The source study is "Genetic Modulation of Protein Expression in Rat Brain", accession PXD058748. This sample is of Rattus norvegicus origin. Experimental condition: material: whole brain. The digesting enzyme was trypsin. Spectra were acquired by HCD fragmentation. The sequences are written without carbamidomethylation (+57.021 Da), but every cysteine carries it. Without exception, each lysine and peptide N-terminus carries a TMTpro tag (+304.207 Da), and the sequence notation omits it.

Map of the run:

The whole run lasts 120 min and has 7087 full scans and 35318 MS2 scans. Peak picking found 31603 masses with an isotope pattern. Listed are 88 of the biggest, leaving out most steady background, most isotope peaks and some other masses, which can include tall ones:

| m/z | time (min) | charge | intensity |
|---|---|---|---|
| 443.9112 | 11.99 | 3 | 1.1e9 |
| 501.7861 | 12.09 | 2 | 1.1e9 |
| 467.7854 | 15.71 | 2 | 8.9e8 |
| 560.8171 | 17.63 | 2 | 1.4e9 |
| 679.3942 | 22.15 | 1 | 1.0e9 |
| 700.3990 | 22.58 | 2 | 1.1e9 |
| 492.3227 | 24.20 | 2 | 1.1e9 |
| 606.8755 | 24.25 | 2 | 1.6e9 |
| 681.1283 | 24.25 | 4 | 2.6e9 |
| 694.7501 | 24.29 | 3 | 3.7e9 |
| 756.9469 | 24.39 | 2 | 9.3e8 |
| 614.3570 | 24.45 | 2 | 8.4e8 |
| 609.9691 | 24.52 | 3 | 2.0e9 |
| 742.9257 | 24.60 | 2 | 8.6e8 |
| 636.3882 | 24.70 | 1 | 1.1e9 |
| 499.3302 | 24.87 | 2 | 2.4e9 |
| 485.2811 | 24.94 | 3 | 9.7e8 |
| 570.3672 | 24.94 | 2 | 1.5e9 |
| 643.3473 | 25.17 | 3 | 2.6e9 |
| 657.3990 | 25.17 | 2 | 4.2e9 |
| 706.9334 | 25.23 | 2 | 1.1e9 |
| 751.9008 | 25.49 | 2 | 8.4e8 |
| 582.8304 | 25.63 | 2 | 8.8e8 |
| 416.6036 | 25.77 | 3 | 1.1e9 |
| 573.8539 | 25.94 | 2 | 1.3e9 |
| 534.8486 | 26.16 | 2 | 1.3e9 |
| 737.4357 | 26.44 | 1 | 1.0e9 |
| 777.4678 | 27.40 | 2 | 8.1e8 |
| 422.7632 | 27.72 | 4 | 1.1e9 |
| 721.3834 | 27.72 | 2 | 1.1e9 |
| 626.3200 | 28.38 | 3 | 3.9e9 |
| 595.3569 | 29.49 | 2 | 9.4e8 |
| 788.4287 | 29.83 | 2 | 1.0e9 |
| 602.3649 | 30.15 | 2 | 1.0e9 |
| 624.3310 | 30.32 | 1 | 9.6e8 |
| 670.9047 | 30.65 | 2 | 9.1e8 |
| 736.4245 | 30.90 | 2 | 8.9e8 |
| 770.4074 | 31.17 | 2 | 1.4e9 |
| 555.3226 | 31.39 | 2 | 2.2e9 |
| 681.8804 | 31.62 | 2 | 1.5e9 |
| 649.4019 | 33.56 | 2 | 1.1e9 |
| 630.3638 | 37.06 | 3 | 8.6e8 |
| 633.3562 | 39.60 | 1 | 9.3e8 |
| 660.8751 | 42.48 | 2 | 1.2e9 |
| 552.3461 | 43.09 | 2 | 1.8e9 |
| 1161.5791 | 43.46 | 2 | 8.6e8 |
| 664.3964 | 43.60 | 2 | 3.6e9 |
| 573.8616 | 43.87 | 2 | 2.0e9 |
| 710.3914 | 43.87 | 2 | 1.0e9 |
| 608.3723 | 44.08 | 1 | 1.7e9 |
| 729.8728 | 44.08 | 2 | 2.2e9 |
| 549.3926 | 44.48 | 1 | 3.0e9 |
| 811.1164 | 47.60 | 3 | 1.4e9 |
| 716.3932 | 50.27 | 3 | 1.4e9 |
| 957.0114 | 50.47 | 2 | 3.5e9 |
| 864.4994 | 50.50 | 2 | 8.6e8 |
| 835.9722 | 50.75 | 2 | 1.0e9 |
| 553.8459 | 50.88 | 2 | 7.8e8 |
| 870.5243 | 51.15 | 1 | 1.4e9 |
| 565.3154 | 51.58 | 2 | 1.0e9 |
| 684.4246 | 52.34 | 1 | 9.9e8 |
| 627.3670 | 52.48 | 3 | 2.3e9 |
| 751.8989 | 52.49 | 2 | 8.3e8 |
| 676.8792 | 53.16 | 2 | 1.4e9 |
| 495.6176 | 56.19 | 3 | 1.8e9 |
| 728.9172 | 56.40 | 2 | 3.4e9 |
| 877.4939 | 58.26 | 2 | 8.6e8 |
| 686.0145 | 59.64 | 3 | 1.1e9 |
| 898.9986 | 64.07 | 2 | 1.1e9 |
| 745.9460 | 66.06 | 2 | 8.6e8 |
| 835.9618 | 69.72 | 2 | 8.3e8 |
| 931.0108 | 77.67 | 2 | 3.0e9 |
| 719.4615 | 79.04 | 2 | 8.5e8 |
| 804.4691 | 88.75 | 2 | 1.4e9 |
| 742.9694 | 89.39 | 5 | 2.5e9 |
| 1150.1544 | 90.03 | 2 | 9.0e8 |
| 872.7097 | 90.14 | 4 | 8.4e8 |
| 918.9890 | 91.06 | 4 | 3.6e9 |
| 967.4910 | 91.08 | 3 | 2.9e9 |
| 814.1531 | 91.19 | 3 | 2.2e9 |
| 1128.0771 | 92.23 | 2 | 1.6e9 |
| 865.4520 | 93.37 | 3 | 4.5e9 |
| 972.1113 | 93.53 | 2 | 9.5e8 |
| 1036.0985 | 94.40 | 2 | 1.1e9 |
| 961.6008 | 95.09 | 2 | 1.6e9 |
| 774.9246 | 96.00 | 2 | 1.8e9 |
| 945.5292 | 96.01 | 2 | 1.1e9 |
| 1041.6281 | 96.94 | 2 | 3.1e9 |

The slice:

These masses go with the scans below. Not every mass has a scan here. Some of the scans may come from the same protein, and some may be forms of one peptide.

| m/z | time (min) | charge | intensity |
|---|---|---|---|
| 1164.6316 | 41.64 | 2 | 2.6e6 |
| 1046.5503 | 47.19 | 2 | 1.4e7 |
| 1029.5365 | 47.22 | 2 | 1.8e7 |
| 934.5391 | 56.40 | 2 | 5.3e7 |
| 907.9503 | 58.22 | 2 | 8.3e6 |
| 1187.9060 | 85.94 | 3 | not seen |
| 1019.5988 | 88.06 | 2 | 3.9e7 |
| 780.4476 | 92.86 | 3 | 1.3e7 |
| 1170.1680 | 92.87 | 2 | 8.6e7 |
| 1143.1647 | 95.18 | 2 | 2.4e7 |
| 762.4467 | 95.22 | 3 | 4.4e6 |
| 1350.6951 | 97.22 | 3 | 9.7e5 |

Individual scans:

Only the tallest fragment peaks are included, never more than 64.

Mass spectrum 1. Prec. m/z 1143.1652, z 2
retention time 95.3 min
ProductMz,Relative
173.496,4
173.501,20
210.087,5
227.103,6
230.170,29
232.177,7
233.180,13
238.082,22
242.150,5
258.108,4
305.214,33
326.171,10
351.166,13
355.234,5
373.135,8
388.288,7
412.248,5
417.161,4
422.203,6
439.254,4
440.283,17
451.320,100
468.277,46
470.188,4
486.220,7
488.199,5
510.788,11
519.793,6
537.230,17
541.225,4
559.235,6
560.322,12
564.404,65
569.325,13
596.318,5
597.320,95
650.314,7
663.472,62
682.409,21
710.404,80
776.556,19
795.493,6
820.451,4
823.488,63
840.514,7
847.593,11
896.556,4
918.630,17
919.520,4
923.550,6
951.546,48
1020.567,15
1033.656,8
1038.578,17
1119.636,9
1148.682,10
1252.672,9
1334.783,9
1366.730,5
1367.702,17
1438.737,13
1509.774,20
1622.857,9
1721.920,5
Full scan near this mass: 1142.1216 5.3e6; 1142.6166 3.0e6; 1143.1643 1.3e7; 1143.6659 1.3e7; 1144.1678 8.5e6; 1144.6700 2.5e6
Possible identities:
1) YEILQSVDDAAIVIK | 99%
From: Interleukin enhancer-binding factor 3 (Ilf3, Q9JIL3)
Annotation:
| m/z | ion |
|---|---|
| 451.32 | y1 |
| 597.32 | b2 |
| 710.40 | b3 |
| 564.40 | y2 |
| 823.49 | b4 |
| 663.47 | y3 |
| 951.55 | b5 |
| 468.28 | b1 |
| 305.21 | tag ion |
| 682.41 | a3 |
| 1509.77 | b11 |
| 776.56 | y4 |
| 1367.70 | b9 |
| 918.63 | y6 |
| 440.28 | a1 |
| 1038.58 | b6 |
| 1020.57 | b6-H2O |
| 1438.74 | b10 |
| 569.33 | a2 |
| 847.59 | y5 |
| 1148.68 | y8 |
| 1622.86 | b12 |
| 1252.67 | b8 |
| 1119.64 | b7-H2O |
| 1334.78 | y10 |
| 1033.66 | y7 |
| 373.14 | internal DDAA |
| 795.49 | a4 |
| 923.55 | a5 |
| 242.15 | internal LQ |
| 355.23 | internal ILQ |
| 1721.92 | b13 |
| 417.16 | internal SVDD |
| 258.11 | internal DAA |
Apparently also in the isolation window: ESWLVPGSNDLLLEVGPR/2 at m/z 1143.13, with b4 820.45, y8 896.56, b5 919.52, y13 1366.73

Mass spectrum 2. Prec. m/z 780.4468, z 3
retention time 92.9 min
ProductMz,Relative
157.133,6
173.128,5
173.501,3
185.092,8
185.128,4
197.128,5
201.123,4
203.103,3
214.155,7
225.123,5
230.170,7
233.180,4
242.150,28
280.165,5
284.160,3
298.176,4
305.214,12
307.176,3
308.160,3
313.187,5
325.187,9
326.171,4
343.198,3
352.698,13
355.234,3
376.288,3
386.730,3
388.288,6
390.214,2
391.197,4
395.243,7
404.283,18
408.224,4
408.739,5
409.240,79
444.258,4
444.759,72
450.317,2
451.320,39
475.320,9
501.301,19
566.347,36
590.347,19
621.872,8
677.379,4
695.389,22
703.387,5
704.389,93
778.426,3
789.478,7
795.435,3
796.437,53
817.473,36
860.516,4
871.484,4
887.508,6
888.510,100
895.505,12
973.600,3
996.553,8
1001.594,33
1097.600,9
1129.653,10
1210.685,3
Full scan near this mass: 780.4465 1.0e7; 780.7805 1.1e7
Possible identities:
1) VADNLAIQLTTVTEDK | 99%
From: Interleukin enhancer-binding factor 3 (Ilf3, Q9JIL3)
Annotation:
| m/z | ion |
|---|---|
| 888.51 | b6 |
| 704.39 | b4 |
| 796.44 | y4 |
| 451.32 | y1 |
| 817.47 | b5 |
| 566.35 | y2 |
| 1001.59 | b7 |
| 242.15 | internal IQ |
| 695.39 | y3 |
| 590.35 | b3 |
| 404.28 | b1 |
| 895.51 | y5 |
| 305.21 | tag ion |
| 1129.65 | b8 |
| 325.19 | internal QLT-H2O |
| 475.32 | b2 |
| 1097.60 | y7 |
| 996.55 | y6 |
| 185.09 | internal TT-H2O |
| 789.48 | a5 |
| 214.16 | internal IQ-CO |
| 157.13 | internal LA-CO |
| 313.19 | internal AIQ |
| 173.13 | internal TV-CO |
| 871.48 | b6-NH3 |
| 185.13 | internal LA |
| 201.12 | internal TV |
| 677.38 | y3-H2O |
| 860.52 | a6 |
| 376.29 | a1 |
| 343.20 | internal QLT |
| 778.43 | y4-H2O |
| 203.10 | internal TT |
| 1210.69 | y8 |
| 973.60 | a7 |
| 355.23 | internal IQL |

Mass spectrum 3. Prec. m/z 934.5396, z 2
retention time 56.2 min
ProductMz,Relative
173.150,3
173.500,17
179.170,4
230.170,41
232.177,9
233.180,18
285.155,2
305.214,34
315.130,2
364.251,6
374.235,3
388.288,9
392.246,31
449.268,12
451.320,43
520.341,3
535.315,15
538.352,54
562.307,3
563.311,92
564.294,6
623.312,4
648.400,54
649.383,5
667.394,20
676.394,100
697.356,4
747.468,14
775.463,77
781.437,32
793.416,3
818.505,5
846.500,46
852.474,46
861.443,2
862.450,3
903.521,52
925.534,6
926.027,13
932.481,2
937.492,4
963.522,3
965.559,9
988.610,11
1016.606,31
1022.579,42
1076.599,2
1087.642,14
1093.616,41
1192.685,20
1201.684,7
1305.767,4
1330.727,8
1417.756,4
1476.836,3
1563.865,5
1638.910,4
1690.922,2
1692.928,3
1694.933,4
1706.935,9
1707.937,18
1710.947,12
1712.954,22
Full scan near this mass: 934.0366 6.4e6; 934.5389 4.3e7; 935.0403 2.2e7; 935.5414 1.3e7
Possible identities:
1) SGNIVAGIANESK | 99%
From: GMP synthase [glutamine-hydrolyzing] (Gmps, Q4V7C6)
Annotation:
| m/z | ion |
|---|---|
| 676.39 | b4 |
| 563.31 | b3 |
| 775.46 | b5 |
| 648.40 | a4 |
| 538.35 | y2 |
| 903.52 | b7 |
| 846.50 | b6 |
| 852.47 | y5 |
| 451.32 | y1 |
| 1022.58 | y7 |
| 1093.62 | y8 |
| 305.21 | tag ion |
| 781.44 | y4 |
| 392.25 | b1 |
| 1016.61 | b8 |
| 1192.69 | y9 |
| 667.39 | y3 |
| 535.32 | a3 |
| 1087.64 | b9 |
| 747.47 | a5 |
| 926.03 | p-NH3^2 |
| 449.27 | b2 |
| 988.61 | a8 |
| 965.56 | y6 |
| 1330.73 | b11 |
| 1201.68 | b10 |
| 364.25 | a1 |
| 925.53 | p-H2O^2 |
| 818.51 | a6 |
| 649.38 | y3-H2O |
| 1305.77 | y10 |
| 1417.76 | b12 |
| 520.34 | y2-H2O |
| 1476.84 | y12 |
| 1076.60 | y8-NH3 |
| 315.13 | internal ANE |
| 285.16 | internal GNI |

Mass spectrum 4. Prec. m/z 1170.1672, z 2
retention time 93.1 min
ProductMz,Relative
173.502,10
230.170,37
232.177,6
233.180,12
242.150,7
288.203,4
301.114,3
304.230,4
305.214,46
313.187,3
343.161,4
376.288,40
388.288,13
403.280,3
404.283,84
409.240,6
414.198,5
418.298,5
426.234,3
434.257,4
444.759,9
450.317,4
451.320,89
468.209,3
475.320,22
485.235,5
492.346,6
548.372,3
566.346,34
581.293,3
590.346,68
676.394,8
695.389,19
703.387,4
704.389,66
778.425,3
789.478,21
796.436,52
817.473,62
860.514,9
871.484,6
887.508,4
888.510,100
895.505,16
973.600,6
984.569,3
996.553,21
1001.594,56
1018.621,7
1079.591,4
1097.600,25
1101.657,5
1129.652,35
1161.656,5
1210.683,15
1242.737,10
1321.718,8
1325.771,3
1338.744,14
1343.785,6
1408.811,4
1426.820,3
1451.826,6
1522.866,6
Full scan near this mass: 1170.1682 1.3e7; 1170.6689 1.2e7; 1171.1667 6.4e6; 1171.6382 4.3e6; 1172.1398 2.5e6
The same neutral mass as scan 2, in a different charge state and at about the same time. Shared peaks include scan 2's y1, y2, y3, y4, y5, y6, y7 and y8.
Possible identities:
1) VADNLAIQLTTVTEDK | 99%
From: Interleukin enhancer-binding factor 3 (Ilf3, Q9JIL3)
Annotation:
| m/z | ion |
|---|---|
| 888.51 | b6 |
| 451.32 | y1 |
| 404.28 | b1 |
| 590.35 | b3 |
| 704.39 | b4 |
| 817.47 | b5 |
| 1001.59 | b7 |
| 796.44 | y4 |
| 305.21 | tag ion |
| 376.29 | a1 |
| 1129.65 | b8 |
| 566.35 | y2 |
| 1097.60 | y7 |
| 475.32 | b2 |
| 789.48 | a5 |
| 996.55 | y6 |
| 695.39 | y3 |
| 895.51 | y5 |
| 1210.68 | y8 |
| 1338.74 | y9 |
| 1242.74 | b9 |
| 860.51 | a6 |
| 1321.72 | y9-NH3 |
| 676.39 | a4 |
| 242.15 | internal IQ |
| 1522.87 | y11 |
| 871.48 | b6-NH3 |
| 973.60 | a7 |
| 1343.79 | b10 |
| 1451.83 | y10 |
| 1161.66 | p-NH3^2 |
| 414.20 | internal ADNL |
| 1101.66 | a8 |
| 1079.59 | y7-H2O |
| 343.16 | internal DNL |
| 1325.77 | b10-H2O |
| 1426.82 | b11-H2O |
| 313.19 | internal AIQ |
| 984.57 | b7-NH3 |
| 301.11 | internal ADN |
| 778.43 | y4-H2O |

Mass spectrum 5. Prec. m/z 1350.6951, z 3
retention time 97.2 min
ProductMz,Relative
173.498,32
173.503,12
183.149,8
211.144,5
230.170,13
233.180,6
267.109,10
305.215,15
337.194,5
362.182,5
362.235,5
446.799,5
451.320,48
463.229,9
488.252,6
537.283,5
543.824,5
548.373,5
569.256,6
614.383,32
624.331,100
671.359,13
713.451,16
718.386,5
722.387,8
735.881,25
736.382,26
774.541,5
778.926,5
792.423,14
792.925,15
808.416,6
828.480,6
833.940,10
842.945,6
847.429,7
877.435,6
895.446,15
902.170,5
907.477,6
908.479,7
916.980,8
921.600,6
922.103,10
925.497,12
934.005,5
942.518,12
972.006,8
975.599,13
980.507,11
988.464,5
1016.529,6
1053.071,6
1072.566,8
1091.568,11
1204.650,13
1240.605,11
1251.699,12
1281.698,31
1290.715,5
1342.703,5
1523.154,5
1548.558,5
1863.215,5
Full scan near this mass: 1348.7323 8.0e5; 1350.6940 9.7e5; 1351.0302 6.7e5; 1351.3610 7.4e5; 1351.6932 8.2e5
Possible identities:
1) GFDPSSPVLHELTFQAM(+15.99)SYDLLPIENDVYK | 99%
From: Syntaxin-binding protein 1 (Stxbp1, P61765)
Annotation:
| m/z | ion |
|---|---|
| 624.33 | b3 |
| 451.32 | y1 |
| 614.38 | y2 |
| 1281.70 | y8 |
| 736.38 | b11^2 13C |
| 735.88 | b11^2 |
| 713.45 | y3 |
| 792.93 | b12^2 13C |
| 895.45 | b6 |
| 305.22 | tag ion |
| 792.42 | b12^2 |
| 1204.65 | b9 |
| 671.36 | b10^2 |
| 925.50 | y5-NH3 |
| 942.52 | y5 |
| 1091.57 | b8 |
| 980.51 | b15^2 |
| 833.94 | b13-H2O^2 |
| 267.11 | internal HE |
| 183.15 | internal LP-CO |
| 828.48 | y4 |
| 907.48 | b14-H2O^2 |
| 877.44 | b6-H2O |
| 569.26 | internal PIEND |
| 842.95 | b13^2 |
| 808.42 | b5 |
| 362.24 | b1 |
| 211.14 | internal LP |

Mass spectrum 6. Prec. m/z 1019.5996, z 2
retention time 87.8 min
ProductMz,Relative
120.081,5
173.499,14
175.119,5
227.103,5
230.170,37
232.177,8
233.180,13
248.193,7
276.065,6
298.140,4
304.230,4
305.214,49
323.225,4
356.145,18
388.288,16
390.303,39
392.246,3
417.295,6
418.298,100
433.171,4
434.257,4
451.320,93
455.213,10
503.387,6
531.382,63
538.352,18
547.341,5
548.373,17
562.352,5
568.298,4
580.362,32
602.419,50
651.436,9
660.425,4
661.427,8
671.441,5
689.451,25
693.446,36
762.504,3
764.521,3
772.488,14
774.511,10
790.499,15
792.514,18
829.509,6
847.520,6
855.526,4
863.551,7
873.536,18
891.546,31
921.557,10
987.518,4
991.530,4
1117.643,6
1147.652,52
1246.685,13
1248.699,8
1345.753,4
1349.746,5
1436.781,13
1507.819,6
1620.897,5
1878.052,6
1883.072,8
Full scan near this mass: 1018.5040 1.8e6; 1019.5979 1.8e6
Possible identities:
1) LLASTTPEEVLEK | 99%
From: UPF0235 protein C15orf40 homolog (Q505I4)
Annotation:
| m/z | ion |
|---|---|
| 418.30 | b1 |
| 451.32 | y1 |
| 531.38 | b2 |
| 1147.65 | y7 |
| 602.42 | b3 |
| 305.21 | tag ion |
| 390.30 | a1 |
| 693.45 | y3 |
| 580.36 | y2 |
| 891.55 | b6 |
| 689.45 | b4 |
| 356.15 | internal PEE |
| 792.51 | y4 |
| 873.54 | b6-H2O |
| 790.50 | b5 |
| 772.49 | b5-H2O |
| 1246.69 | b9 |
| 1436.78 | y10 |
| 774.51 | y4-H2O |
| 455.21 | internal PEEV |
| 921.56 | y5 |
| 1248.70 | y8 |
| 863.55 | a6 |
| 1507.82 | y11 |
| 503.39 | a2 |
| 1117.64 | b8 |
| 1349.75 | y9 |
| 227.10 | internal PE |
| 562.35 | y2-H2O |
| 1620.90 | y12 |
| 671.44 | b4-H2O |
| 1345.75 | b10 |
| 568.30 | internal PEEVL |
| 762.50 | a5 |

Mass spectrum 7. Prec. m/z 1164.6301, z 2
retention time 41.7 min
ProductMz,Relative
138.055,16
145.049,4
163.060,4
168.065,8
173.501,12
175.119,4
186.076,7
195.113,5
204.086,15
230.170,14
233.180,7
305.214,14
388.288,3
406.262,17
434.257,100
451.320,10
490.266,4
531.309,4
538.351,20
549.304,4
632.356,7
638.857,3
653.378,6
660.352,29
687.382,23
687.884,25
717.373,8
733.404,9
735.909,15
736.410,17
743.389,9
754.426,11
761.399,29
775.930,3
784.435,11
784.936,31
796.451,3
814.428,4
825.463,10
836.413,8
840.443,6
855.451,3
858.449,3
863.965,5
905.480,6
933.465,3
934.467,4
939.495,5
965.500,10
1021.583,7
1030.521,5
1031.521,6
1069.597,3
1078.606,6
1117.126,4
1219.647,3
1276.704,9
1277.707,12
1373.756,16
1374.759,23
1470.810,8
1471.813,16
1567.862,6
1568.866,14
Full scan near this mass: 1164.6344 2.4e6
Possible identities:
1) EPETPPPPTGPVATDSK | 99%
From: UPF0235 protein C15orf40 homolog (Q505I4)
Annotation:
| m/z | ion |
|---|---|
| 434.26 | b1 |
| 761.40 | b4 |
| 660.35 | b3 |
| 687.88 | y11^2 13C |
| 687.38 | y11^2 |
| 1374.76 | y11 13C |
| 538.35 | y2 |
| 406.26 | a1 |
| 736.41 | y4-H2O |
| 1373.76 | y11 |
| 735.91 | y12^2 |
| 305.21 | tag ion |
| 1277.71 | y10 13C |
| 784.44 | y13^2 |
| 754.43 | y4 |
| 825.46 | y5 |
| 451.32 | y1 |
| 743.39 | b4-H2O |
| 733.40 | a4 |
| 1276.70 | y10 |
| 1470.81 | y12 |
| 632.36 | a3 |
| 1021.58 | y7 |
| 1078.61 | y8 |
| 653.38 | y3 |
| 1567.86 | y13 |
| 840.44 | b5-H2O |
| 939.50 | y16-NH3^2 |
| 195.11 | internal PP |
| 531.31 | b2 |
| 549.30 | internal PPTGPV |
| 490.27 | internal PPPPT |
| 858.45 | b5 |
| 775.93 | y13-NH3^2 |
| 638.86 | y10^2 |

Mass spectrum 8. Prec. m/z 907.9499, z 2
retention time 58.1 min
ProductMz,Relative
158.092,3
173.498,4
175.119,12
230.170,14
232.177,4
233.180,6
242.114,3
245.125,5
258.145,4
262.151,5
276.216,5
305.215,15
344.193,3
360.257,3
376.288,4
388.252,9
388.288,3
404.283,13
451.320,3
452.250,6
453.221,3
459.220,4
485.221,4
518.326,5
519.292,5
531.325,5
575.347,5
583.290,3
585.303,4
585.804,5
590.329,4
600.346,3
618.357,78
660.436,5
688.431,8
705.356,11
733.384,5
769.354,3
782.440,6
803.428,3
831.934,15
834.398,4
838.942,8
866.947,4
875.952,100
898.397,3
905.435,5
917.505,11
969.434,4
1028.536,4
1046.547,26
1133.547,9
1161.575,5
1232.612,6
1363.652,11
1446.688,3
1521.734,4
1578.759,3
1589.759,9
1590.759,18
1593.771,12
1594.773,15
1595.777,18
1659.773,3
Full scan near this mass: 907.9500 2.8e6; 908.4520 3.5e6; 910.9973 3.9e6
Possible identities:
1) M(+15.99)MADEALDSGLVSR | 99%
From: Delta(3,5)-Delta(2,4)-dienoyl-CoA isomerase, mitochondrial (Ech1, Q62651)
Annotation:
| m/z | ion |
|---|---|
| 875.95 | p-CH4SO^2 |
| 618.36 | y6 |
| 1046.55 | y10 |
| 305.22 | tag ion |
| 175.12 | y1 |
| 1363.65 | y13 |
| 705.36 | b4-CH4SO |
| 917.51 | y9 |
| 1133.55 | b8-CH4SO |
| 452.25 | b1 |
| 1232.61 | y12 |
| 245.13 | y2-NH3 |
| 262.15 | y2 |
| 531.33 | y5 |
| 1161.58 | y11 |
| 905.44 | b6-CH4SO |
| 733.38 | y7 |
| 519.29 | b2-CH4SO |
| 834.40 | b5-CH4SO |
| 1028.54 | y10-H2O |
| 969.43 | b6 |
| 258.15 | internal SGL |
| 590.33 | b3-CH4SO |
| 769.35 | b4 |
| 583.29 | b2 |
| 344.19 | y3-NH3 |
| 898.40 | b5 |
| 600.35 | y6-H2O |
| 158.09 | y1-NH3 |

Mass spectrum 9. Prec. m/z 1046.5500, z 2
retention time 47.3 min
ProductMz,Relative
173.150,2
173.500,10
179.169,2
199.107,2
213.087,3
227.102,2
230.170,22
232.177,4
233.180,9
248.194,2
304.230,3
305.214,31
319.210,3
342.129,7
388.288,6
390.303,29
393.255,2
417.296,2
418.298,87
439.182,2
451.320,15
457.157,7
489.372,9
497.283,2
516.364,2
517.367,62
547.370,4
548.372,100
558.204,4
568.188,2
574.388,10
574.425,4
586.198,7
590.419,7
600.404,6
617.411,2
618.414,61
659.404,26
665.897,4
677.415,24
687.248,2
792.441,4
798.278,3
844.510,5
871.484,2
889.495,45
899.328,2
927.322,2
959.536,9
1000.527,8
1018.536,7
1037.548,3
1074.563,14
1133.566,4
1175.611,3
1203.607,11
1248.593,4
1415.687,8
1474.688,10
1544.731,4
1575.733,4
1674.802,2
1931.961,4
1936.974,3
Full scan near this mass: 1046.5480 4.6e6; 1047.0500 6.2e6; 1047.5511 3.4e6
Possible identities:
1) LVTPEDDEPDEPK | 99%
From: Protein VAC14 homolog (Vac14, Q80W92)
Annotation:
| m/z | ion |
|---|---|
| 548.37 | y2 |
| 418.30 | b1 |
| 517.37 | b2 |
| 618.41 | b3 |
| 889.50 | y5 |
| 305.21 | tag ion |
| 390.30 | a1 |
| 659.40 | y3-H2O |
| 677.42 | y3 |
| 451.32 | y1 |
| 1074.56 | b7 |
| 1203.61 | b8 |
| 1474.69 | y10 |
| 959.54 | b6 |
| 489.37 | a2 |
| 1000.53 | y6-H2O |
| 1415.69 | b10 |
| 457.16 | internal PEDD |
| 1018.54 | y6 |
| 342.13 | internal PED |
| 586.20 | internal PEDDE |
| 590.42 | a3 |
| 600.40 | b3-H2O |
| 844.51 | b5 |
| 1248.59 | y8 |
| 1575.73 | y11 |
| 792.44 | y4 |
| 1133.57 | y7 |
| 1544.73 | b11 |
| 213.09 | internal PD |
| 1175.61 | a8 |
| 1037.55 | p-H2O^2 |
| 871.48 | y5-H2O |
| 227.10 | internal PE |
| 1674.80 | y12 |
| 439.18 | internal PDEP |
| 199.11 | internal TP |

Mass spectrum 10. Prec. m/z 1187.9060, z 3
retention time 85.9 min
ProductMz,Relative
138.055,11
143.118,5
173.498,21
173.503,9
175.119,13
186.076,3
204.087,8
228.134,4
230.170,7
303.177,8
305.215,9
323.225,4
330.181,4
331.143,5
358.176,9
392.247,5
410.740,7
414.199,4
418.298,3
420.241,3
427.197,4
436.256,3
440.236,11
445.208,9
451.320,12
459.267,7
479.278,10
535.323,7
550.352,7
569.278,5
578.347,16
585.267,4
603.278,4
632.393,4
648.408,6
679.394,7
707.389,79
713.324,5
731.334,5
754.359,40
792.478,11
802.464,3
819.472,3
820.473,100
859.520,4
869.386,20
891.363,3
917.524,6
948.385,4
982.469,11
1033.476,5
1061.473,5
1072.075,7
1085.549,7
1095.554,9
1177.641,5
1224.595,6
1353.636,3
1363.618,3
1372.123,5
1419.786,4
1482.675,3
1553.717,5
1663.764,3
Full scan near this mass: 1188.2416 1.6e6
Possible identities:
1) SSVELPPYSGTQCGIQAEEELLDGQEHQR | 99%
From: Ubiquitin carboxyl-terminal hydrolase 10 (Usp10, Q3KR59)
Annotation:
| m/z | ion |
|---|---|
| 820.47 | b5 |
| 707.39 | b4 |
| 754.36 | y6 |
| 869.39 | y7 |
| 578.35 | b3 |
| 175.12 | y1 |
| 982.47 | y8 |
| 792.48 | a5 |
| 440.24 | y3 |
| 479.28 | b2 |
| 445.21 | internal PPYS |
| 1095.55 | y9 |
| 305.22 | tag ion |
| 358.18 | internal PPY |
| 303.18 | y2 |
| 679.39 | a4 |
| 550.35 | a3 |
| 1224.60 | y10 |
| 917.52 | b6 |
| 1553.72 | y13 |
| 569.28 | y4 |
| 331.14 | internal CGI |
| 392.25 | b1 |
| 1177.64 | b8 |
| 603.28 | internal PPYSGT |
| 414.20 | internal LDGQ |
| 802.46 | b5-H2O |
| 1353.64 | y11 |
| 1663.76 | y14-H2O |
| 1482.68 | y12 |

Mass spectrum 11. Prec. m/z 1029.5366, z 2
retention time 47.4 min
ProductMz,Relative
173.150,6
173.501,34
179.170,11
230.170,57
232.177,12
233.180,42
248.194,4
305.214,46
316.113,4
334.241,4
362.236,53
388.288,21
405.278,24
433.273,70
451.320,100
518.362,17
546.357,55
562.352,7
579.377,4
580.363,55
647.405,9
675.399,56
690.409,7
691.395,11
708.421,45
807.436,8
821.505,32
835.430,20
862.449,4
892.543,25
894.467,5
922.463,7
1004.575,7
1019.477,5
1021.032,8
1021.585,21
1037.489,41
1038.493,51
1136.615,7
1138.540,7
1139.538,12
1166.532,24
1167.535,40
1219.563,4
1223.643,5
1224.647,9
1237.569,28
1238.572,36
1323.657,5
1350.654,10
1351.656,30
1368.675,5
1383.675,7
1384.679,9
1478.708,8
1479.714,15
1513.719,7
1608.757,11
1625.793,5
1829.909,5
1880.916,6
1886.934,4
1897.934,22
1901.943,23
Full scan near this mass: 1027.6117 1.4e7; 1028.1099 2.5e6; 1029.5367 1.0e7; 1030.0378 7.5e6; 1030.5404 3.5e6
Possible identities:
1) GALECSDEALQEK | 99%
From: T-complex 11 like 1 (Tcp11l1, A0A8I5ZPS2)
Annotation:
| m/z | ion |
|---|---|
| 451.32 | y1 |
| 433.27 | b2 |
| 675.40 | b4 |
| 580.36 | y2 |
| 546.36 | b3 |
| 362.24 | b1 |
| 1038.49 | b7 13C |
| 305.21 | tag ion |
| 708.42 | y3 |
| 1037.49 | b7 |
| 1238.57 | b9 13C |
| 821.51 | y4 |
| 1237.57 | b9 |
| 892.54 | y5 |
| 405.28 | a2 |
| 1166.53 | b8 |
| 1021.59 | y6 |
| 835.43 | b5 |
| 518.36 | a3 |
| 691.40 | y3-NH3 |
| 1350.65 | b10 |
| 1384.68 | y9 13C |
| 647.41 | a4 |
| 1021.03 | p-NH3^2 |
| 1478.71 | b11 |
| 807.44 | a5 |
| 922.46 | b6 |
| 1136.62 | y7 |
| 1383.68 | y9 |
| 562.35 | y2-H2O |
| 690.41 | y3-H2O |
| 1138.54 | a8 |
| 1625.79 | y11 |
| 1223.64 | y8 |
| 1019.48 | b7-H2O |
| 894.47 | a6 |
| 334.24 | a1 |
| 1219.56 | b9-H2O |
| 316.11 | internal DEA |

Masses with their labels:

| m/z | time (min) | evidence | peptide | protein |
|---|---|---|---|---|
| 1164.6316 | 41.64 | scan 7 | EPETPPPPTGPVATDSK | UPF0235 protein C15orf40 homolog (Q505I4) |
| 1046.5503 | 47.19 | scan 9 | LVTPEDDEPDEPK | Vac14 |
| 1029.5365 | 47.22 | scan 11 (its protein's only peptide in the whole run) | GALECSDEALQEK | Tcp11l1 (rests on one peptide) |
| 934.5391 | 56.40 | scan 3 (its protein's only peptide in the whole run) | SGNIVAGIANESK | Gmps (rests on one peptide) |
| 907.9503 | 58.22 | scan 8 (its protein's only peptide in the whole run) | M(+15.99)MADEALDSGLVSR | Ech1 (rests on one peptide) |
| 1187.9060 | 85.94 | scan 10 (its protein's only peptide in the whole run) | SSVELPPYSGTQCGIQAEEELLDGQEHQR | Usp10 (rests on one peptide) |
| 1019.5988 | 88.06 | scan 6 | LLASTTPEEVLEK | UPF0235 protein C15orf40 homolog (Q505I4) |
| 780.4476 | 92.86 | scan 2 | VADNLAIQLTTVTEDK | Ilf3 |
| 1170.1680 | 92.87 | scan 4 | VADNLAIQLTTVTEDK | Ilf3 |
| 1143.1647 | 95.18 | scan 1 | YEILQSVDDAAIVIK | Ilf3 |
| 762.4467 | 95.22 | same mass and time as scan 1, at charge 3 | YEILQSVDDAAIVIK | Ilf3 |
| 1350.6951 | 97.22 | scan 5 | GFDPSSPVLHELTFQAM(+15.99)SYDLLPIENDVYK | Stxbp1 |

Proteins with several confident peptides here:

- Scans 1, 2 and 4: 2 peptides of Interleukin enhancer-binding factor 3 (Ilf3, Q9JIL3). These scans cover residues 128-158 of its 897 residues.
- Scans 6 and 7: 2 peptides of UPF0235 protein C15orf40 homolog (Q505I4). These scans cover residues 17-33 and 106-118 of its 126 residues.